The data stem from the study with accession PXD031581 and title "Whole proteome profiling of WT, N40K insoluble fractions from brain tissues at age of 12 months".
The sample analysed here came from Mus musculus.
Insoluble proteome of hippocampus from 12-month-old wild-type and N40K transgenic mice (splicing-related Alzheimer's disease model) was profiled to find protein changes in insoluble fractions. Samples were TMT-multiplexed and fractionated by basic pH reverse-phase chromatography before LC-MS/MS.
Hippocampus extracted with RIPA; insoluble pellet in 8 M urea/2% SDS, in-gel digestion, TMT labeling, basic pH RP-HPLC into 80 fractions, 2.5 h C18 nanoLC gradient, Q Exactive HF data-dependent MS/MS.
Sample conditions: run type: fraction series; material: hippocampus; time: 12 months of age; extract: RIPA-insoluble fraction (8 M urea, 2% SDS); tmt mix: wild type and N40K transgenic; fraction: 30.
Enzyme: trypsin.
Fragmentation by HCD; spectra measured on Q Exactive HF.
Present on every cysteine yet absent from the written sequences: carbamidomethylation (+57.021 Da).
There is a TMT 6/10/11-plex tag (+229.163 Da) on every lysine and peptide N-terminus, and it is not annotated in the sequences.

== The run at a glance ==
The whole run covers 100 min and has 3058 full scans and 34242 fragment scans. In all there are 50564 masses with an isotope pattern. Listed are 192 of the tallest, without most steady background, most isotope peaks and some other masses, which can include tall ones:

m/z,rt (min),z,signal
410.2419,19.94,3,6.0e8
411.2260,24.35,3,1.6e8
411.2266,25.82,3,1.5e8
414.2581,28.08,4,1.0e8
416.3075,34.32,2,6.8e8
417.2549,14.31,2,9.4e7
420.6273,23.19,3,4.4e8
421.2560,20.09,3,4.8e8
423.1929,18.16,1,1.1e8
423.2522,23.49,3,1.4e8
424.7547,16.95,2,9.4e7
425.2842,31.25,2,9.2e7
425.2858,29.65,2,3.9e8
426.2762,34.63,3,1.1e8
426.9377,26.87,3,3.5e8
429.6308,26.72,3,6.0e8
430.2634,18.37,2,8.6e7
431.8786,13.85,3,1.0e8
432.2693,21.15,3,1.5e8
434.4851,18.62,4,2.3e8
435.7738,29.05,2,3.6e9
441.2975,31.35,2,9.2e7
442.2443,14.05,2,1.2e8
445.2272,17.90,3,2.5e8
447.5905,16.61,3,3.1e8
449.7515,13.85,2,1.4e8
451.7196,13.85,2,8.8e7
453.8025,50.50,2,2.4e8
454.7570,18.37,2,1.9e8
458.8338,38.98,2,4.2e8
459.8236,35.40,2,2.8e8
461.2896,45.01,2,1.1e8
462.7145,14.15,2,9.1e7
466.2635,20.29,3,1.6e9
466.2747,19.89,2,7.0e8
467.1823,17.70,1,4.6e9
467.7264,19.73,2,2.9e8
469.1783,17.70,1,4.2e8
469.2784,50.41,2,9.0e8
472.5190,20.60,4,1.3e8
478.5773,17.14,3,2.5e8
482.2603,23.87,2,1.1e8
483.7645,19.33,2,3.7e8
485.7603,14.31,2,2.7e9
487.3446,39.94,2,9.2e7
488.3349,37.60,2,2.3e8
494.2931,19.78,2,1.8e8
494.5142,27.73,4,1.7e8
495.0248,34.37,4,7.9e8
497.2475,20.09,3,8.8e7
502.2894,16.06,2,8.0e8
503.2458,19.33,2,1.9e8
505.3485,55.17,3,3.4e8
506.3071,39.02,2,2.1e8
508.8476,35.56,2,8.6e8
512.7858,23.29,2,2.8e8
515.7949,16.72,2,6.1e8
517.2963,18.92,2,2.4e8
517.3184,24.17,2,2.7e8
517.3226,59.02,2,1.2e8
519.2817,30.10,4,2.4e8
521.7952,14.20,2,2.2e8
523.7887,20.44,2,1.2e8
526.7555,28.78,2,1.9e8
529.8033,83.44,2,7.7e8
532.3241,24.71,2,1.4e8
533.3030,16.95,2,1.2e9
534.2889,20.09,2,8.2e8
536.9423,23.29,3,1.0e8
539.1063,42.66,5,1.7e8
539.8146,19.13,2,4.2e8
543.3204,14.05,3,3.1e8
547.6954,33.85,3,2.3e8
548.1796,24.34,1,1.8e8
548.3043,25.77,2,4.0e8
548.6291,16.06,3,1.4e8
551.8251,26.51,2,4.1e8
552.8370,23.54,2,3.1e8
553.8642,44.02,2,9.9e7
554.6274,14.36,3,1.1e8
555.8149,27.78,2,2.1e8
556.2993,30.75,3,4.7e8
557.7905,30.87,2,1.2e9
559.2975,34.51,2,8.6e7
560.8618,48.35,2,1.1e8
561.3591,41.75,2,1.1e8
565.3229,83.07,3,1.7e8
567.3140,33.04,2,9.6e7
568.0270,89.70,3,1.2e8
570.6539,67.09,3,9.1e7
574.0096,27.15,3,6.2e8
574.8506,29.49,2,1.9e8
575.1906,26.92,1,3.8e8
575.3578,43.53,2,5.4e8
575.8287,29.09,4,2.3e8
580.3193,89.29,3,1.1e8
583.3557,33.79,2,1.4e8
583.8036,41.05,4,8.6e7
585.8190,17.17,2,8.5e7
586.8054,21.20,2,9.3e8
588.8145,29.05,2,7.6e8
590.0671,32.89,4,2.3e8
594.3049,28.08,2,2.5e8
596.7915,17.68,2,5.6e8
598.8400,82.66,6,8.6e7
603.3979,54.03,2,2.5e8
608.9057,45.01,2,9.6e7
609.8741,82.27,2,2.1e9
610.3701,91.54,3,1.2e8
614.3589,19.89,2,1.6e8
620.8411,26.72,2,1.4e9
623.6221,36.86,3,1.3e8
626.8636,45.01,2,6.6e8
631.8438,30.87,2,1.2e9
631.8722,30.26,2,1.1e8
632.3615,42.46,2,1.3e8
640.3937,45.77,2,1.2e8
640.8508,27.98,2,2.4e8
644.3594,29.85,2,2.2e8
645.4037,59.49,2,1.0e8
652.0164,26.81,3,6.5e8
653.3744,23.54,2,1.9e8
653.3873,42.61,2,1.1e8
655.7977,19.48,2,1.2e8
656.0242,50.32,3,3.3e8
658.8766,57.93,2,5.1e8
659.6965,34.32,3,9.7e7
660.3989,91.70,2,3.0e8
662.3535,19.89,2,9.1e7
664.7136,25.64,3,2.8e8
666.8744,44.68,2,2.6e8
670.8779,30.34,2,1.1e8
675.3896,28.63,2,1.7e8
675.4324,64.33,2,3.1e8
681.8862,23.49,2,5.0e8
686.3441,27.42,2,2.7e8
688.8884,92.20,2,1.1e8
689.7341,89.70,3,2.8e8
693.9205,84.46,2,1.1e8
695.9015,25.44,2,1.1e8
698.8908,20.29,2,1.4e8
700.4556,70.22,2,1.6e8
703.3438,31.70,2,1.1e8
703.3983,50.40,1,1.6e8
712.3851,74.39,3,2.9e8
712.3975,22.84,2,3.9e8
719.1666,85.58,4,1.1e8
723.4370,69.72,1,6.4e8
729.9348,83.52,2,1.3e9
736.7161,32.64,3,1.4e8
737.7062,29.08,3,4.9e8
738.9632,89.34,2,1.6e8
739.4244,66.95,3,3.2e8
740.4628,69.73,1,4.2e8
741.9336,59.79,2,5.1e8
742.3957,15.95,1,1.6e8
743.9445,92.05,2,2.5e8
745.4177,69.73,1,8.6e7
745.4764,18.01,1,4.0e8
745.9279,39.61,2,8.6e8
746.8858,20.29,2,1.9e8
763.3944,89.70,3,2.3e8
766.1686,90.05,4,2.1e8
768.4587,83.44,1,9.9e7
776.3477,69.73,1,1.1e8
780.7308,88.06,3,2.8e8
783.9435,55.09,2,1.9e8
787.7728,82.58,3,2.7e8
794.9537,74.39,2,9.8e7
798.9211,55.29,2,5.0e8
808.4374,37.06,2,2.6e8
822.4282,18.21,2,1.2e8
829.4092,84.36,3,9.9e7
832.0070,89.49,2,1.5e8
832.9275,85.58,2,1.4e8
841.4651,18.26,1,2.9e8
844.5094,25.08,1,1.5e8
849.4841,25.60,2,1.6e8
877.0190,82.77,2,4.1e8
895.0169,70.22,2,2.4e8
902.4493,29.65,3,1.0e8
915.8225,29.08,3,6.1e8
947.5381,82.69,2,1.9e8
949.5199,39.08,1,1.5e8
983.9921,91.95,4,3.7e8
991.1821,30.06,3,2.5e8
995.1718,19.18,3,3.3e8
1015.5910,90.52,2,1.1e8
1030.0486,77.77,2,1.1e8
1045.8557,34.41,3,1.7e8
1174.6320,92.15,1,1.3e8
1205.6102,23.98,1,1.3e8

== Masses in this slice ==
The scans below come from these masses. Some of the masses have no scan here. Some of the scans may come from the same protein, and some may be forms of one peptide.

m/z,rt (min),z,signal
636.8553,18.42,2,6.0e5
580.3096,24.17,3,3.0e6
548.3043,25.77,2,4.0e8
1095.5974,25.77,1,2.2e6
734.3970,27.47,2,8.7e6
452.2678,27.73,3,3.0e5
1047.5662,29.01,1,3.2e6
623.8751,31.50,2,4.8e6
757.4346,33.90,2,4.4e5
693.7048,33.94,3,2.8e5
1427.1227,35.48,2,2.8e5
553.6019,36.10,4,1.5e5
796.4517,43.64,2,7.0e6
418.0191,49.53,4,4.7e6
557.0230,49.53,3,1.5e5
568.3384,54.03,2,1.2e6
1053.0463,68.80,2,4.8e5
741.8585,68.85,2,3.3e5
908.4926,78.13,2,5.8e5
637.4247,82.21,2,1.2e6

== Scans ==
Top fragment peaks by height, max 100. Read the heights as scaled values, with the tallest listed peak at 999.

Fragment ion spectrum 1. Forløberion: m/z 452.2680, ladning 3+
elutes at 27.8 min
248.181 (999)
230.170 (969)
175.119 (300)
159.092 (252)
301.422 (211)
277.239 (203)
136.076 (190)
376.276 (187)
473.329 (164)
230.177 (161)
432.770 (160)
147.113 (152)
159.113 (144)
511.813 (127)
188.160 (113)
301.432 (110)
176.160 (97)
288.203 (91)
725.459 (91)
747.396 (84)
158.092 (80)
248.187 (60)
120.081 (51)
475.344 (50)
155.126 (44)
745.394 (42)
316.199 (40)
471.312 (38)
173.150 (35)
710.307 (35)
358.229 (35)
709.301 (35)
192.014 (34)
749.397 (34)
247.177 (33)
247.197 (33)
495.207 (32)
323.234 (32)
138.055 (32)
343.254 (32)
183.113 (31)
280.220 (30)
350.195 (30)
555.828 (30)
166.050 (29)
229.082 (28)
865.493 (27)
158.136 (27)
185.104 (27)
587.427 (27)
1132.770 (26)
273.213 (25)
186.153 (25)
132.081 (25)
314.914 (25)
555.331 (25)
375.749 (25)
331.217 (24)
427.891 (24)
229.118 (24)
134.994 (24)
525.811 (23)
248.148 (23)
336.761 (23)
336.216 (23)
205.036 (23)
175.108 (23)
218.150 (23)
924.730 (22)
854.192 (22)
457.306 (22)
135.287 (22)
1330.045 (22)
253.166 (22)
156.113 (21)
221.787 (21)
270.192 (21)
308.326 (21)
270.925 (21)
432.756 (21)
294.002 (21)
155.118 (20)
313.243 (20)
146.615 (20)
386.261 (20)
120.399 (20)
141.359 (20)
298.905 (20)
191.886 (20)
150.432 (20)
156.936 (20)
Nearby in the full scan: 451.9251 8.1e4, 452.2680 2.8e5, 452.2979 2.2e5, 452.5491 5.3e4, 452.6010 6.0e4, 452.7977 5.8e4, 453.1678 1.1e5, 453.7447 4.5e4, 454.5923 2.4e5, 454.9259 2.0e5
Assignments: -
Ranking: unassigned

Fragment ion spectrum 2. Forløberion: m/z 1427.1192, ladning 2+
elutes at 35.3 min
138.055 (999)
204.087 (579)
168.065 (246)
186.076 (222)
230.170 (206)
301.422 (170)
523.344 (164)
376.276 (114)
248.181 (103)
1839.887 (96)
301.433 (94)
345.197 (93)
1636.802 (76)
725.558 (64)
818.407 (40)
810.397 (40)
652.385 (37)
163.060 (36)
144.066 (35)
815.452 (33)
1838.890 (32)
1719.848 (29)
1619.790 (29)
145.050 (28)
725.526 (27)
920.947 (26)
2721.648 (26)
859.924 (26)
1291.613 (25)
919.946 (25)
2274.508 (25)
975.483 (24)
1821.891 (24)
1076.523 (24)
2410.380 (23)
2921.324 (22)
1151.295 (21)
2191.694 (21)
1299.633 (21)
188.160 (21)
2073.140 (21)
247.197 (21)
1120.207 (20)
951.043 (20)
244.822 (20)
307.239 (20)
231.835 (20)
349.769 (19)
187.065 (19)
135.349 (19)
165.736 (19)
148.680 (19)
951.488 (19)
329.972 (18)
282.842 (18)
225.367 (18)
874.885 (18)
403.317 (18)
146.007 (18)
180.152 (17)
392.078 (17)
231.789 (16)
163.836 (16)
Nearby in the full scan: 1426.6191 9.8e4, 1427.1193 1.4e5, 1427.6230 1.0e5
Assignments: 138.055 (HexNAc fragment), 144.066 (HexNAc fragment), 168.065 (HexNAc-2H2O), 186.076 (HexNAc-H2O), 204.087 (HexNAc), 230.170 (whole tag), 345.197 (b1), 376.276 (y1), 523.344 (y2), 652.385 (y3), 815.452 (y4), 818.407 (Y0++), 919.946 (Y1++), 975.483 (y5), 1076.523 (y6), 1291.613 (y8), 1838.890 (Y1), 1839.887 (Y1 13C)
Ranking:
1. DN(HexNAc2Hex5)TTCYEFK selected as M+1 - 0.90

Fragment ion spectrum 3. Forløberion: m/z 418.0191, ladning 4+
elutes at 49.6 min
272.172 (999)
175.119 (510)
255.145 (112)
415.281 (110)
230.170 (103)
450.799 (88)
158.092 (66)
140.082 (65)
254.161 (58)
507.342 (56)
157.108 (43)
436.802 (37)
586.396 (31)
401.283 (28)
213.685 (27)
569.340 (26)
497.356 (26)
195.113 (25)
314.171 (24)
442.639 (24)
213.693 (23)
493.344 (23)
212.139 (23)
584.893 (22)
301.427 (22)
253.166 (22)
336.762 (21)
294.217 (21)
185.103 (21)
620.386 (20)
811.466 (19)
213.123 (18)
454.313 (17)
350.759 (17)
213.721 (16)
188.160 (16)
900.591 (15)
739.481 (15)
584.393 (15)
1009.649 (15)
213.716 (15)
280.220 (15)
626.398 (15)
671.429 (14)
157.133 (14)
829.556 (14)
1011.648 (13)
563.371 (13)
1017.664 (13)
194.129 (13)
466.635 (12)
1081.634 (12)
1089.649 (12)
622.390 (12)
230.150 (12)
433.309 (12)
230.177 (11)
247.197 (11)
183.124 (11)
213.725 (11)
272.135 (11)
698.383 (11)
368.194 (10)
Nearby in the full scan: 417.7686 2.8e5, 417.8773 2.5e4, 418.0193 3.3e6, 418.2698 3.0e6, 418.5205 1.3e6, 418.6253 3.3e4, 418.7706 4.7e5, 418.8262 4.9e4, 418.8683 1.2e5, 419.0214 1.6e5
Assignments: 157.108 (y1-H2O), 158.092 (y1-NH3), 175.119 (y1), 230.170 (whole tag), 254.161 (y2-H2O), 255.145 (y2-NH3), 272.135 (int RD), 272.172 (y2), 294.217 (b1++), 314.171 (int LEA), 350.759 (b2++), 415.281 (b3++), 450.799 (b4++), 454.313 (int ALIR), 466.635 (b8+++), 507.342 (b5++), 829.556 (b3), 900.591 (b4)
Ranking:
1. KLEALIRDPR - 0.99

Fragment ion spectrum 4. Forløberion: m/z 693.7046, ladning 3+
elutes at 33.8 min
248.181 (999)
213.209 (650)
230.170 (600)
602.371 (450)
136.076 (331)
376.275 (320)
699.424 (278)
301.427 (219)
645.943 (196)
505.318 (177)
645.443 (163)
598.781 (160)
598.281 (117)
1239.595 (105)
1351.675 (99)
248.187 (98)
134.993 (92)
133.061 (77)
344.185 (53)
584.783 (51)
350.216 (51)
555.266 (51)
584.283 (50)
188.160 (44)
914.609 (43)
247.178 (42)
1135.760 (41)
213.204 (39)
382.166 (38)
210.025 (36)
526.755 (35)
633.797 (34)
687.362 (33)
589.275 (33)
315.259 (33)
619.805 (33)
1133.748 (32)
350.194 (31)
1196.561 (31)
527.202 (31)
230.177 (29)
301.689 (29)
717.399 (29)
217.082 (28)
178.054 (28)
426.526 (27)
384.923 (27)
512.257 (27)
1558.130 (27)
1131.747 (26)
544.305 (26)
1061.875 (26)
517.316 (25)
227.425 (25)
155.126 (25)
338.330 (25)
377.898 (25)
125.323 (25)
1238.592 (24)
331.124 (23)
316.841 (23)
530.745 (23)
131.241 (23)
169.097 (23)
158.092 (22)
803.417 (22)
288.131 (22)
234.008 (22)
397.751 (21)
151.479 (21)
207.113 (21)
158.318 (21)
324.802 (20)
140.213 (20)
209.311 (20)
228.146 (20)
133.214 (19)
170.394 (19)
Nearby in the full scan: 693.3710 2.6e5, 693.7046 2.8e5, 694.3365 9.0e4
Assignments: 136.076 (imm Y), 230.170 (whole tag), 301.689 (y3++), 331.124 (int ADGS), 344.185 (b4++), 350.216 (y4++), 376.275 (y1), 397.751 (y5-H2O++), 505.318 (y2), 589.275 (b10-H2O++), 598.281 (b10++), 598.781 (b10++ 13C), 602.371 (y3), 633.797 (b11++), 687.362 (b4), 699.424 (y4)
Ranking:
1. DRADGSGYGSALPPEK selected as M+1 - 0.85

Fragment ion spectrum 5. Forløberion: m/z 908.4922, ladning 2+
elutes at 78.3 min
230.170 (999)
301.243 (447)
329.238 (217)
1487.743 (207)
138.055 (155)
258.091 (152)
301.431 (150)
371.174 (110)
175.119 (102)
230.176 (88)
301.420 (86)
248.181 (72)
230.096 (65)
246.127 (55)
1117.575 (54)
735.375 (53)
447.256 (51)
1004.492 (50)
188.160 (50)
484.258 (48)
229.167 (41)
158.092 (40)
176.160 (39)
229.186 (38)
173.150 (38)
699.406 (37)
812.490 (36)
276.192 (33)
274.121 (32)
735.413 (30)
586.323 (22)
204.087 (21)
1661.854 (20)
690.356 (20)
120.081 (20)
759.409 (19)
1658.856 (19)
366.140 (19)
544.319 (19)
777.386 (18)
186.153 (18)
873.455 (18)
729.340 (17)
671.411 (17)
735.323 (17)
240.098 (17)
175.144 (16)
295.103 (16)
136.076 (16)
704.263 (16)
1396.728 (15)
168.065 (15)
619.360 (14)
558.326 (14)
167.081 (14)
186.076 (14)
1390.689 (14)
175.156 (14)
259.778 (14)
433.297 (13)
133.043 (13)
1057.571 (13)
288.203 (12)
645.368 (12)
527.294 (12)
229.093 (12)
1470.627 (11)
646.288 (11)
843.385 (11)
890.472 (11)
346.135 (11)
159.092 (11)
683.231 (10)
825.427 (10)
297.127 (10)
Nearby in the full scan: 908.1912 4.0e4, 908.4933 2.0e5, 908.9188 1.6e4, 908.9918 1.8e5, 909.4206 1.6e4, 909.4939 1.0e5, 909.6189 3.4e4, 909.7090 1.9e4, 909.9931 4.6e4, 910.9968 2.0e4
Assignments: 133.043 (imm C(cam)), 158.092 (y1-NH3), 175.119 (y1), 230.170 (whole tag), 288.203 (y2), 301.243 (a1), 329.238 (b1), 371.174 (int PCI), 484.258 (int PCIL), 527.294 (y4-NH3), 544.319 (y4), 558.326 (a3), 586.323 (b3), 645.368 (y5), 671.411 (a4), 699.406 (b4), 729.340 (int PCILMN), 735.375 (y12-H2O++), 759.409 (y6), 812.490 (b5), 873.455 (y7), 1004.492 (y8), 1057.571 (b7), 1117.575 (y9), 1390.689 (y11), 1487.743 (y12)
Ranking:
1. VPCILMNNTQQLR - 0.99

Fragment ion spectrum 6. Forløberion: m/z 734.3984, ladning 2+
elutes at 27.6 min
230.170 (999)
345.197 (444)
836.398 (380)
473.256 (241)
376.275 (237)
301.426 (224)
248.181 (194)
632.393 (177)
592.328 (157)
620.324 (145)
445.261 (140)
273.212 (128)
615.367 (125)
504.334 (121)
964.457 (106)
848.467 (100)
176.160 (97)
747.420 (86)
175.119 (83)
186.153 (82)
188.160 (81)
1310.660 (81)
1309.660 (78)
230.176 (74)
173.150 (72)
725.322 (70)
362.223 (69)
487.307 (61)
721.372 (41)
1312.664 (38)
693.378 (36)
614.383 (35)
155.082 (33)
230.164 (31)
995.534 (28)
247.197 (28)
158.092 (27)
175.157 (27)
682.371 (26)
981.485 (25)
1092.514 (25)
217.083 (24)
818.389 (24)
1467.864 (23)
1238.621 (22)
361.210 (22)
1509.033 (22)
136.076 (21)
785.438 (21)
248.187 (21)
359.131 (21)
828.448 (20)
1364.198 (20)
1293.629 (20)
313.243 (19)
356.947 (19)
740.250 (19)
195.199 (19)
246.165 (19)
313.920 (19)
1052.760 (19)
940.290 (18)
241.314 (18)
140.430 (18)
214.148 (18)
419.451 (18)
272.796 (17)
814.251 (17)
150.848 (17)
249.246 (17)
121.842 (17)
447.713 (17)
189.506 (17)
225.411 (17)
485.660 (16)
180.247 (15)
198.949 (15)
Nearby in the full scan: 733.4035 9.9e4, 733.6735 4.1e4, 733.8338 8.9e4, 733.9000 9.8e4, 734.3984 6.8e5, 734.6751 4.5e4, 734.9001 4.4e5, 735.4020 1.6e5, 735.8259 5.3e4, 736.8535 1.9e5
Assignments: 217.083 (int TD), 230.170 (whole tag), 345.197 (b1), 376.275 (y1), 445.261 (a2), 473.256 (b2), 487.307 (y2-NH3), 504.334 (y2), 592.328 (a3), 614.383 (y3-H2O), 615.367 (y3-NH3), 620.324 (b3), 632.393 (y3), 693.378 (a4), 721.372 (b4), 747.420 (y4), 818.389 (b5-H2O), 836.398 (b5), 848.467 (y5), 964.457 (b6), 995.534 (y6), 1092.514 (b7)
Ranking:
1. DQFTDQQK - 0.99

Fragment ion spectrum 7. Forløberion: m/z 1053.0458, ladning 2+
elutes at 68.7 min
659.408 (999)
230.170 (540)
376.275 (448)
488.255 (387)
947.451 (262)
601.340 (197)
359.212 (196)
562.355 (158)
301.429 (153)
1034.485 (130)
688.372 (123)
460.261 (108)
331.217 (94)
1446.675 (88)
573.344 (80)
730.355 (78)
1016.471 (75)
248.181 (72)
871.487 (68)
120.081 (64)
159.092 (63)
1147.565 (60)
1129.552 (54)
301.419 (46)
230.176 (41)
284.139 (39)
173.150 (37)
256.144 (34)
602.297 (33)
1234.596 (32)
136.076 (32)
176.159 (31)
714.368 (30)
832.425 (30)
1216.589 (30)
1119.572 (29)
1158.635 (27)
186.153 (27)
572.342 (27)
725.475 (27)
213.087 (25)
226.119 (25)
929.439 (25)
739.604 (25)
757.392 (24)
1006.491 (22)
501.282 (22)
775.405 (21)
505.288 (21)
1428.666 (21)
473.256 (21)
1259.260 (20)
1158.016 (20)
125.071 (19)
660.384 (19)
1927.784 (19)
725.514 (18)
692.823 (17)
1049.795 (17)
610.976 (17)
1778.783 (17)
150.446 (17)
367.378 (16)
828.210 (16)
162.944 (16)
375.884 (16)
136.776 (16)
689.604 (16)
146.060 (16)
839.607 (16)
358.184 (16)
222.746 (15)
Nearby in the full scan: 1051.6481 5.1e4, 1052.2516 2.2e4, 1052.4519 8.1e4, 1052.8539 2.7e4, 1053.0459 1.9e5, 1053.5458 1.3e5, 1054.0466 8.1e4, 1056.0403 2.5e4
Assignments: 159.092 (imm W), 213.087 (int PD), 230.170 (whole tag), 256.144 (int PW-CO), 284.139 (int PW), 331.217 (a1), 359.212 (b1), 376.275 (y1), 460.261 (a2), 488.255 (b2), 562.355 (y2), 573.344 (a3), 601.340 (b3), 659.408 (y3), 688.372 (b4), 757.392 (b5-H2O), 775.405 (b5), 832.425 (b6), 871.487 (y5), 929.439 (b7-H2O), 947.451 (b7), 1006.491 (a8), 1016.471 (b8-H2O), 1034.485 (b8), 1119.572 (a9), 1129.552 (b9-H2O), 1147.565 (b9), 1158.635 (y8), 1216.589 (b10-H2O), 1234.596 (b10), 1428.666 (b12-H2O), 1446.675 (b12)
Ranking:
1. EELSSGDSLSPDPWK - 0.99

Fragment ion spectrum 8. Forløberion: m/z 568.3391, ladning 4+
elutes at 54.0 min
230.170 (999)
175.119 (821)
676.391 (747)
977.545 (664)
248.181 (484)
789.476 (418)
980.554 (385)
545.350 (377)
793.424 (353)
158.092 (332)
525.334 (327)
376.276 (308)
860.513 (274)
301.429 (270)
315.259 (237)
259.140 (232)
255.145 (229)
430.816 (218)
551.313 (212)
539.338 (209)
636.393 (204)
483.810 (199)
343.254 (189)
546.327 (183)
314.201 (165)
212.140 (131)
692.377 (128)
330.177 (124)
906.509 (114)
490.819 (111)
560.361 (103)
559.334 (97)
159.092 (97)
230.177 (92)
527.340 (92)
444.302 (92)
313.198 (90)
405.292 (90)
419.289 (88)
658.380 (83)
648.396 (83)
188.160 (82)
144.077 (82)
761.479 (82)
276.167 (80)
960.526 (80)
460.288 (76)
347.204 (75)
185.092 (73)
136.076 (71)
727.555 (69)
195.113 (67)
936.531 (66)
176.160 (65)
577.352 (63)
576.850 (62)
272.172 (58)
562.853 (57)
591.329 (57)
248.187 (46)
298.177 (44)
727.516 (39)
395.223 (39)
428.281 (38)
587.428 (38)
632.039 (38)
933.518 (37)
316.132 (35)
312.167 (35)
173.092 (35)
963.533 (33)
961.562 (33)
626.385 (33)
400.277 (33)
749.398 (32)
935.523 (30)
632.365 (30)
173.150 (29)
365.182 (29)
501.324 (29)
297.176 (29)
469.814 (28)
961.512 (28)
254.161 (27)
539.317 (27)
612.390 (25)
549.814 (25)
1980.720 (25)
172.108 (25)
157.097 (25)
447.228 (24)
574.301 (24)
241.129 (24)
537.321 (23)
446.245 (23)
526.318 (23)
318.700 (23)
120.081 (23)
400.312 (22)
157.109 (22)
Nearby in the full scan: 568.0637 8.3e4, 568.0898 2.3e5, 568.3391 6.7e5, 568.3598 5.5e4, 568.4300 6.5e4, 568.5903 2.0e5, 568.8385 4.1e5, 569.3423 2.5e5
Assignments: 136.076 (imm Y), 159.092 (imm W), 230.170 (whole tag), 318.700 (y3++), 376.276 (y1), 419.289 (b3++), 483.810 (b4++), 539.338 (y2), 576.850 (b5++), 577.352 (b5++ 13C), 587.428 (b1), 626.385 (b6++), 636.393 (y3)
Ranking:
1. KIHEWVPPSTPYK selected as M+1 - 0.90

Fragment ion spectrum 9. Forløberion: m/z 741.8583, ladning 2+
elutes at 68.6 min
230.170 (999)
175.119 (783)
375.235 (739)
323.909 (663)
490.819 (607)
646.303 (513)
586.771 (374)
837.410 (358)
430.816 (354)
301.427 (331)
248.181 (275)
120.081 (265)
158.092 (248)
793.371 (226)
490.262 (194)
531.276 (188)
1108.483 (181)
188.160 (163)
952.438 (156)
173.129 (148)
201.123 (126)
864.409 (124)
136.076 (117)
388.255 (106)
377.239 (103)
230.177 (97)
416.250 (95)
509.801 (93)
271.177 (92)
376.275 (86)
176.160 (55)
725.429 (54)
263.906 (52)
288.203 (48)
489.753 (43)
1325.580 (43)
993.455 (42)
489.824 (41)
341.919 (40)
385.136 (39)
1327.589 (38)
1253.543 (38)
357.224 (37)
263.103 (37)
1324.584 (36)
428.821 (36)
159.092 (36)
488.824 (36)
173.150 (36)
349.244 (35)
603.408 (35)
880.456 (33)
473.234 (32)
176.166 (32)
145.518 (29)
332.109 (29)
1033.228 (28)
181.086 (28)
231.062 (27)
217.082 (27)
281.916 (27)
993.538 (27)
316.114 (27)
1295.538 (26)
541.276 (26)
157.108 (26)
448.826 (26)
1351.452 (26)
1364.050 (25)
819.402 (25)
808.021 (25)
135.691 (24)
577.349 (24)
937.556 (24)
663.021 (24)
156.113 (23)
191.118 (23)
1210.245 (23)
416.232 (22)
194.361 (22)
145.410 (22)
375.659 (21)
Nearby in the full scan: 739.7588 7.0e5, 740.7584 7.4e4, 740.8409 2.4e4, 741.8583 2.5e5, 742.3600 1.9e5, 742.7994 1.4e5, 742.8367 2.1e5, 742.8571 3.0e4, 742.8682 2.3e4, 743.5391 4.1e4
Assignments: 120.081 (imm F), 157.108 (y1-H2O), 158.092 (y1-NH3), 159.092 (imm W), 173.129 (int SL-CO), 175.119 (y1), 201.123 (int SL), 230.170 (whole tag), 231.062 (int N(deam)D), 263.103 (int DF), 271.177 (y2-NH3), 288.203 (y2), 316.114 (int AED), 332.109 (int EDS), 357.224 (y3-H2O), 375.235 (y3), 388.255 (a1), 416.250 (b1), 473.234 (y4-NH3), 490.262 (y4), 531.276 (b2), 646.303 (b3), 793.371 (b4), 819.402 (y7-H2O), 837.410 (y7), 864.409 (b5), 952.438 (y8), 993.455 (b6), 1108.483 (b7)
Ranking:
1. WN(deam)DFAEDSLR - 0.99

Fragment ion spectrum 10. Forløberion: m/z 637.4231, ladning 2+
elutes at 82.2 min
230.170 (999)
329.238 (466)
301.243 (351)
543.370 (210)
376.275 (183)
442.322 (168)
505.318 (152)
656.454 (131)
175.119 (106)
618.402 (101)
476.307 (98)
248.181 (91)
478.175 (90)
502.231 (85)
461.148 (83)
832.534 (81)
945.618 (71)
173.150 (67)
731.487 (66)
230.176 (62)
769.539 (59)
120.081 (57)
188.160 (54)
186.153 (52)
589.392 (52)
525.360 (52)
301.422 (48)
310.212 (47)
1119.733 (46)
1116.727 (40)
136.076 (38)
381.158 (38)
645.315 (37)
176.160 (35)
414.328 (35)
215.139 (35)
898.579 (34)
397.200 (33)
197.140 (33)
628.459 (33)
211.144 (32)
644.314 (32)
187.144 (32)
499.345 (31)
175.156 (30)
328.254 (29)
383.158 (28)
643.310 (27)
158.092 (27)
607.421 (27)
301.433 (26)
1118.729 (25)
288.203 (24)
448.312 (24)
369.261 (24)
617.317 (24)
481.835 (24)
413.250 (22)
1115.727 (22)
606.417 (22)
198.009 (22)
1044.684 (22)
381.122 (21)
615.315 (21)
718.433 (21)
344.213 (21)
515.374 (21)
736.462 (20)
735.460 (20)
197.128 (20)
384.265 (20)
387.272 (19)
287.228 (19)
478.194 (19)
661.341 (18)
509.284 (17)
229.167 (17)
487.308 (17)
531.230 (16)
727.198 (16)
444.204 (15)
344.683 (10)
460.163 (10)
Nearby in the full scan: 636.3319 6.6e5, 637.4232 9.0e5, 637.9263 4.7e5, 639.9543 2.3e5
Assignments: 187.144 (int LT-CO), 197.128 (int LT-H2O), 215.139 (int LT), 230.170 (whole tag), 301.243 (a1), 329.238 (b1), 376.275 (y1), 414.328 (a2), 442.322 (b2), 487.308 (y2-H2O), 505.318 (y2), 515.374 (a3), 525.360 (b3-H2O), 543.370 (b3), 618.402 (y3), 628.459 (a4), 656.454 (b4), 731.487 (y4), 769.539 (b5), 832.534 (y5), 898.579 (b6), 945.618 (y6)
Ranking:
1. VLTLIEK - 0.55
2. VITLIEK - 0.35
The I/L forms fit the peaks equally well.

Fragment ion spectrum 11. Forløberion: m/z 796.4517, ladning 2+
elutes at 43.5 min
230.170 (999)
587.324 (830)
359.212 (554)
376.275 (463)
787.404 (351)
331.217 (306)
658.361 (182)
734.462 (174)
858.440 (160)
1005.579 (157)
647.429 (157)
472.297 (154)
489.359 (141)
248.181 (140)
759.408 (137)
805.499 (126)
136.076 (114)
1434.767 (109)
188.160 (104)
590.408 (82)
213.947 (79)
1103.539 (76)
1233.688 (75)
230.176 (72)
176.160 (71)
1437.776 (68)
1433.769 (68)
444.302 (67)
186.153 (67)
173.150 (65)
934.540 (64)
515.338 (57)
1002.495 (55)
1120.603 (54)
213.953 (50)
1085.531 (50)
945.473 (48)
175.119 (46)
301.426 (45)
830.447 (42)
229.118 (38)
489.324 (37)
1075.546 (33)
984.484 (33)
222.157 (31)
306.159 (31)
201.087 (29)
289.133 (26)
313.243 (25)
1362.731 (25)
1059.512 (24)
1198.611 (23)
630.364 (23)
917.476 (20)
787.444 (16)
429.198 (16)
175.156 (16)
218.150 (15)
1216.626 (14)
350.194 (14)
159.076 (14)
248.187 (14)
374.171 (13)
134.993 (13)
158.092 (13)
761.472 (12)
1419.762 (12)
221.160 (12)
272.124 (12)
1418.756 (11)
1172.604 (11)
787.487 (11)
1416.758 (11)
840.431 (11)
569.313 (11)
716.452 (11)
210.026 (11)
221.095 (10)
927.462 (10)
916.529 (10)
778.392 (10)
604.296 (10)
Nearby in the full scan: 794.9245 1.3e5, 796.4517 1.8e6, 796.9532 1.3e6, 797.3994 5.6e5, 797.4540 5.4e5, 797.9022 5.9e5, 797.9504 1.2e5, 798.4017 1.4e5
Assignments: 159.076 (int AS), 201.087 (int AE), 229.118 (int LD), 230.170 (whole tag), 272.124 (int AEA), 331.217 (a1), 359.212 (b1), 376.275 (y1), 429.198 (int LDAE), 444.302 (a2), 472.297 (b2), 489.359 (y2), 569.313 (b3-H2O), 587.324 (b3), 590.408 (y3), 630.364 (a4), 647.429 (y4), 658.361 (b4), 716.452 (y5-H2O), 734.462 (y5), 759.408 (a5), 787.404 (b5), 787.444 (p-H2O++), 787.487 (y6-H2O), 805.499 (y6), 830.447 (a6), 840.431 (b6-H2O), 858.440 (b6), 916.529 (y7-H2O), 917.476 (a7), 927.462 (b7-H2O), 934.540 (y7), 945.473 (b7), 984.484 (b8-H2O), 1002.495 (b8), 1005.579 (y8), 1075.546 (a9), 1085.531 (b9-H2O), 1103.539 (b9), 1120.603 (y9), 1198.611 (b10-H2O), 1216.626 (b10), 1233.688 (y10)
Ranking:
1. ELDAEASGTLK - 0.99

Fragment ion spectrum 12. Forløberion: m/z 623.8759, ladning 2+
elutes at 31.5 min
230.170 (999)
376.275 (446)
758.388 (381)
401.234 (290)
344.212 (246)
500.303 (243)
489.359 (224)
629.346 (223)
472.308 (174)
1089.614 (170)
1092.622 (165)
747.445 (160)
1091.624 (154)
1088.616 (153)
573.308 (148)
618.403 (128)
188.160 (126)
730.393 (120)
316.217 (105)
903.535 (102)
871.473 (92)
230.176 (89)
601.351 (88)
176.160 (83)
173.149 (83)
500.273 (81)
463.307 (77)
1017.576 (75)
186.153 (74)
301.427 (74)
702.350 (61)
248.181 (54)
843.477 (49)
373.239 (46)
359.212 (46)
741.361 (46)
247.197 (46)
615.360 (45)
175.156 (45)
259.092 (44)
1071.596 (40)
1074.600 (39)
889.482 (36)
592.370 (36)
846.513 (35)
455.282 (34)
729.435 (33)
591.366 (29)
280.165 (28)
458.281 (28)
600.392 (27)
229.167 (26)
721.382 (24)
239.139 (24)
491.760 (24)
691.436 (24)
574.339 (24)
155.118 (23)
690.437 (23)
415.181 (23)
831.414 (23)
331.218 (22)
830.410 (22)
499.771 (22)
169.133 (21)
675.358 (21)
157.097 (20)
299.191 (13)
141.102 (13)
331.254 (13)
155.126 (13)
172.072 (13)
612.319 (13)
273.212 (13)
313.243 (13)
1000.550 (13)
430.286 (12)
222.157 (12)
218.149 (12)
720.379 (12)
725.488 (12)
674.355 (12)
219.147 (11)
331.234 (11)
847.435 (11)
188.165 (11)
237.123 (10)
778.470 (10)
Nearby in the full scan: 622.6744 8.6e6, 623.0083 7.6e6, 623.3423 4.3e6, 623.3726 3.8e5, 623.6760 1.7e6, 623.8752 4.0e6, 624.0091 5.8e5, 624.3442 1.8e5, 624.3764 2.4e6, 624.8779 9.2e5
Assignments: 157.097 (int GV), 230.170 (whole tag), 259.092 (int EE), 316.217 (a1), 344.212 (b1), 373.239 (a2), 376.275 (y1), 401.234 (b2), 415.181 (int GVEE), 472.308 (a3), 489.359 (y2), 500.303 (b3), 600.392 (y3-H2O), 601.351 (a4), 612.319 (b4-NH3), 615.360 (p-NH3++), 618.403 (y3), 629.346 (b4), 729.435 (y4-H2O), 730.393 (a5), 741.361 (b5-NH3), 747.445 (y4), 758.388 (b5), 843.477 (a6), 846.513 (y5), 871.473 (b6), 903.535 (y6)
Ranking:
1. NGVEEIK - 0.99

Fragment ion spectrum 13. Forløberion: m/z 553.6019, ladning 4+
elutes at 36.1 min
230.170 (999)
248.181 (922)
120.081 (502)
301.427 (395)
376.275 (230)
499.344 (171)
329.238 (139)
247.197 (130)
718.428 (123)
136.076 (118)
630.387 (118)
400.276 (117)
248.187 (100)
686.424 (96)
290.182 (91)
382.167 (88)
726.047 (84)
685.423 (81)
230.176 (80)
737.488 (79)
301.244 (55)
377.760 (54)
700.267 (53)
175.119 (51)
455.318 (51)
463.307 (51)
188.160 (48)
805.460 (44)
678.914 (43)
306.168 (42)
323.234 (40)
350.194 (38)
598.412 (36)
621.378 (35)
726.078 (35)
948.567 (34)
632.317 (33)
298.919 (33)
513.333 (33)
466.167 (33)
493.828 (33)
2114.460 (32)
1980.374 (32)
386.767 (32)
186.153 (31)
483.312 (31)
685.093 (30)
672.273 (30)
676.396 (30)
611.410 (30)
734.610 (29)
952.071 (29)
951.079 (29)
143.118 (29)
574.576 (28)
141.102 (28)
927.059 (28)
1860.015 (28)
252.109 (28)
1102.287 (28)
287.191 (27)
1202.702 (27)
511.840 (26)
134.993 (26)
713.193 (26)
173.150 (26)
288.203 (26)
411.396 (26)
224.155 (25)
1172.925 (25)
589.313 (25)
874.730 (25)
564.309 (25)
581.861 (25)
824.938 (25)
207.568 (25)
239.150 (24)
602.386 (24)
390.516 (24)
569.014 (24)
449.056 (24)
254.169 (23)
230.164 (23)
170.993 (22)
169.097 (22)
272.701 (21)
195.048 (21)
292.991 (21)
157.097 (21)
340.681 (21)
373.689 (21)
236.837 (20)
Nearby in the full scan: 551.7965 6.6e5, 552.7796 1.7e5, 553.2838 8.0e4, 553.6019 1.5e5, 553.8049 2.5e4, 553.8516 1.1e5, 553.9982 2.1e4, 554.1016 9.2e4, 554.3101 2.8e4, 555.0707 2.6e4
Assignments: 230.170 (whole tag), 301.244 (a1), 329.238 (b1), 376.275 (y1), 377.760 (b5++), 400.276 (b2), 463.307 (y2), 499.344 (b3), 581.861 (y7++), 598.412 (b4), 621.378 (y4), 630.387 (y8++), 678.914 (y9++), 718.428 (y5), 737.488 (b5-NH3), 805.460 (y6)
Ranking:
1. VAVVRTPPKSPSASK - 0.99

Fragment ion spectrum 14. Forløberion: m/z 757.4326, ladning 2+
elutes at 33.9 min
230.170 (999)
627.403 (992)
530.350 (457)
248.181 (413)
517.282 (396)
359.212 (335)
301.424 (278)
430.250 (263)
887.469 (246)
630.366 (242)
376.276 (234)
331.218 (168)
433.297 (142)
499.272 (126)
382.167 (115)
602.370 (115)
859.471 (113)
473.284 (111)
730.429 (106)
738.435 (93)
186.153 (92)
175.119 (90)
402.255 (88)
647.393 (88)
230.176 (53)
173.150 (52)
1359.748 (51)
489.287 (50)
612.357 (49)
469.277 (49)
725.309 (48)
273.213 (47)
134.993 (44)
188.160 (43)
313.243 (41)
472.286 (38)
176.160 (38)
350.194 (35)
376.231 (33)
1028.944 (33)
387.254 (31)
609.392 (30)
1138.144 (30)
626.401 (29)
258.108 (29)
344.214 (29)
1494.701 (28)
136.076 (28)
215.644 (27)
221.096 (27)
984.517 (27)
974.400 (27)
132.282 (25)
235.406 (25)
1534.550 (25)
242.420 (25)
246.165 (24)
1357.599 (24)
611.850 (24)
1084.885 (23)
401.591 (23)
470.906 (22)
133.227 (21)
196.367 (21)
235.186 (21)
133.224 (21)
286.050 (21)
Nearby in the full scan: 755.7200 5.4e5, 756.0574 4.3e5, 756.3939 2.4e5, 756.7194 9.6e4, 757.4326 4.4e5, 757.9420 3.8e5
Assignments: 230.170 (whole tag), 258.108 (int QE), 331.218 (a1), 359.212 (b1), 376.276 (y1), 402.255 (a2), 430.250 (b2), 433.297 (y2), 489.287 (a3), 499.272 (b3-H2O), 517.282 (b3), 530.350 (y3), 602.370 (a4), 609.392 (y4-H2O), 612.357 (b4-H2O), 627.403 (y4), 630.366 (b4), 738.435 (y5-H2O), 859.471 (a6), 887.469 (b6), 984.517 (b7)
Ranking:
1. EASLQEPPGK - 0.99

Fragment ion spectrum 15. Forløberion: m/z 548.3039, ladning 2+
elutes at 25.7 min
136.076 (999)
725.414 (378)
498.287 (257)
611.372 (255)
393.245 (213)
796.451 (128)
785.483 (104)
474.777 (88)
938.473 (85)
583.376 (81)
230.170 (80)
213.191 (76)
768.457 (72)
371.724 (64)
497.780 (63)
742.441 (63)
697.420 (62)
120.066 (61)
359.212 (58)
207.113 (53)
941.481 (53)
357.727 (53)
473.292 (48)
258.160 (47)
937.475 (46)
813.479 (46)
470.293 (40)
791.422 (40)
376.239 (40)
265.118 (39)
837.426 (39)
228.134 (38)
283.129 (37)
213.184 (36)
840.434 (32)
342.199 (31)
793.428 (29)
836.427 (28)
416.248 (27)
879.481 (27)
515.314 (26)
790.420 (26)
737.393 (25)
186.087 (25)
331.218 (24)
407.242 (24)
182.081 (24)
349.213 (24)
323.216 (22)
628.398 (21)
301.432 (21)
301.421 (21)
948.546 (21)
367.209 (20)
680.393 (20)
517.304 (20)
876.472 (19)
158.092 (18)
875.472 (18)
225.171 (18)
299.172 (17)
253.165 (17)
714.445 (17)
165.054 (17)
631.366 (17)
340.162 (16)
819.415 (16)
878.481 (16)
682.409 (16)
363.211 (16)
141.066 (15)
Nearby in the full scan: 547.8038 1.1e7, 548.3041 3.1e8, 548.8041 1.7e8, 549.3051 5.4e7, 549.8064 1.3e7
Assignments: 120.066 (y1), 136.076 (imm Y), 158.092 (int NA-CO), 186.087 (int NA), 228.134 (int LN), 230.170 (whole tag), 265.118 (y2-H2O), 283.129 (y2), 299.172 (int LNA), 331.218 (a1), 359.212 (b1), 363.211 (b4-NH3++), 371.724 (b4++), 407.242 (b5++), 498.287 (b2-NH3), 515.314 (b2), 611.372 (b3-NH3), 628.398 (b3), 714.445 (a4), 725.414 (b4-NH3), 737.393 (y6), 742.441 (b4), 785.483 (a5), 796.451 (b5-NH3), 813.479 (b5)
Ranking:
1. ERLNAYT - 0.98

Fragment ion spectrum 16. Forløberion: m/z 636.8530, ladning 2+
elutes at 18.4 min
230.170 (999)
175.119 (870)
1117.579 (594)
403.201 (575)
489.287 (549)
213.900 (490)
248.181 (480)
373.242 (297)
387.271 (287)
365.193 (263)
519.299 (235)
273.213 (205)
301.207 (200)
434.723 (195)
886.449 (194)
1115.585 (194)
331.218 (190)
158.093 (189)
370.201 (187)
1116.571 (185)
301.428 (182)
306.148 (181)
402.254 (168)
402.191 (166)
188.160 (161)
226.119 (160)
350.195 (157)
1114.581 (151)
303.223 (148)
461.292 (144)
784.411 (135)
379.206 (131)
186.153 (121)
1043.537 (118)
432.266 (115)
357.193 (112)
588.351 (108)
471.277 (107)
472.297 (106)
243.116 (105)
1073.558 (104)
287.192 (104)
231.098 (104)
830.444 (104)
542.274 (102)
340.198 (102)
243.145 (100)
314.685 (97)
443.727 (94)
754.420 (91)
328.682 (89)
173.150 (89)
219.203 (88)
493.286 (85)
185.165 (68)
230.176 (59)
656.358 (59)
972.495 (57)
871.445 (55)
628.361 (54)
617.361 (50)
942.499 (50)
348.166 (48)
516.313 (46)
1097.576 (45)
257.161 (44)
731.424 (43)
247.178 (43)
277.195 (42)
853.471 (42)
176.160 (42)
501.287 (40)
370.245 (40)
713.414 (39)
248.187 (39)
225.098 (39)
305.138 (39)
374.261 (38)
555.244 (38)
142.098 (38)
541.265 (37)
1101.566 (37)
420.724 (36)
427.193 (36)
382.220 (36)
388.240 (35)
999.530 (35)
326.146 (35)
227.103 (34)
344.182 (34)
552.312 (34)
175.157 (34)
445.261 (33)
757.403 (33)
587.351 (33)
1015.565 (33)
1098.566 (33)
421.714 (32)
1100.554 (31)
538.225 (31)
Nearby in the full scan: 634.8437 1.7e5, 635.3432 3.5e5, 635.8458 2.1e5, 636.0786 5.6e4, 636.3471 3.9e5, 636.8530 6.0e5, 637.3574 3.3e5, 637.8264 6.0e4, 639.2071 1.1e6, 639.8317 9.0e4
Assignments: 158.093 (y1-NH3), 175.119 (y1), 230.170 (whole tag), 257.161 (y2-NH3), 303.223 (a1), 326.146 (int TSH), 328.682 (b4++), 331.218 (b1), 344.182 (int TEL), 370.201 (b5-H2O++), 370.245 (y3-NH3), 379.206 (b5++), 387.271 (y3), 427.193 (int TSHT), 432.266 (b2), 434.723 (b6-H2O++), 443.727 (b6++), 501.287 (b3-H2O), 516.313 (y4), 519.299 (b3), 617.361 (y5), 628.361 (a4), 656.358 (b4), 754.420 (y6), 757.403 (b5), 886.449 (b6), 942.499 (y8), 999.530 (b7)
Ranking:
1. TTSHTELVR - 0.90

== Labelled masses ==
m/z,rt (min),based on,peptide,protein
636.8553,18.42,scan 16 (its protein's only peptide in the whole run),TTSHTELVR,Sez6l (rests on one peptide)
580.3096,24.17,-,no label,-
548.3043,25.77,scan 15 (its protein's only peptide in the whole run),ERLNAYT,Gpm6a (rests on one peptide)
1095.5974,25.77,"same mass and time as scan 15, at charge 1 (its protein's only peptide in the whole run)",ERLNAYT,Gpm6a (rests on one peptide)
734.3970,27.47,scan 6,DQFTDQQK,Myo1b
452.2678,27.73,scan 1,no label,-
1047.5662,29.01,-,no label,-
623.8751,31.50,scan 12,NGVEEIK,Rock2 (or a close relative)
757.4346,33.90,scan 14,EASLQEPPGK,Mapt
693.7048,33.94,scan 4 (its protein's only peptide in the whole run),DRADGSGYGSALPPEK selected as M+1,Afdn (rests on one peptide)
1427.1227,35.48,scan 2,DN(HexNAc2Hex5)TTCYEFK selected as M+1,Lrp1
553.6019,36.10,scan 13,VAVVRTPPKSPSASK,Mapt
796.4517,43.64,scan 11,ELDAEASGTLK,Unc13a
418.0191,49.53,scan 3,KLEALIRDPR,Rock2
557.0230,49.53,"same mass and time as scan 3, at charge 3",KLEALIRDPR,Rock2
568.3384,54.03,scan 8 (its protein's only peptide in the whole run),KIHEWVPPSTPYK selected as M+1,Ndufa12 (rests on one peptide)
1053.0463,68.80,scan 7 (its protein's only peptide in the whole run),EELSSGDSLSPDPWK,Afdn (rests on one peptide)
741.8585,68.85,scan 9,WN(deam)DFAEDSLR,Opa1
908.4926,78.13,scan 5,VPCILMNNTQQLR,Unc13a
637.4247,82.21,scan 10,VLTLIEK (I or L uncertain),Lrp1

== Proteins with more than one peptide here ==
- Scans 2 and 10: 2 peptides of Prolow-density lipoprotein receptor-related protein 1 (Lrp1, Q91ZX7). These scans cover residues 1575-1583 and 2369-2375 of its 4545 residues.
- Scans 3 and 12: 2 peptides of Rho-associated protein kinase 2 (Rock2, P70336). These scans cover residues 29-38 and 343-349 of its 1388 residues. 1 of the peptides could also come from a close relative.
- Scans 4 and 7: 2 peptides of Afadin (Afdn, Q9QZQ1). These scans cover residues 368-383 and 1501-1515 of its 1820 residues.
- Scans 5 and 11: 2 peptides of Protein unc-13 homolog A (Unc13a, Q4KUS2). These scans cover residues 1260-1272 and 1286-1296 of its 1712 residues.
- Scans 13 and 14: 2 peptides of Microtubule-associated protein tau (Mapt, P10637). These scans cover residues 323-332 and 518-532 of its 733 residues.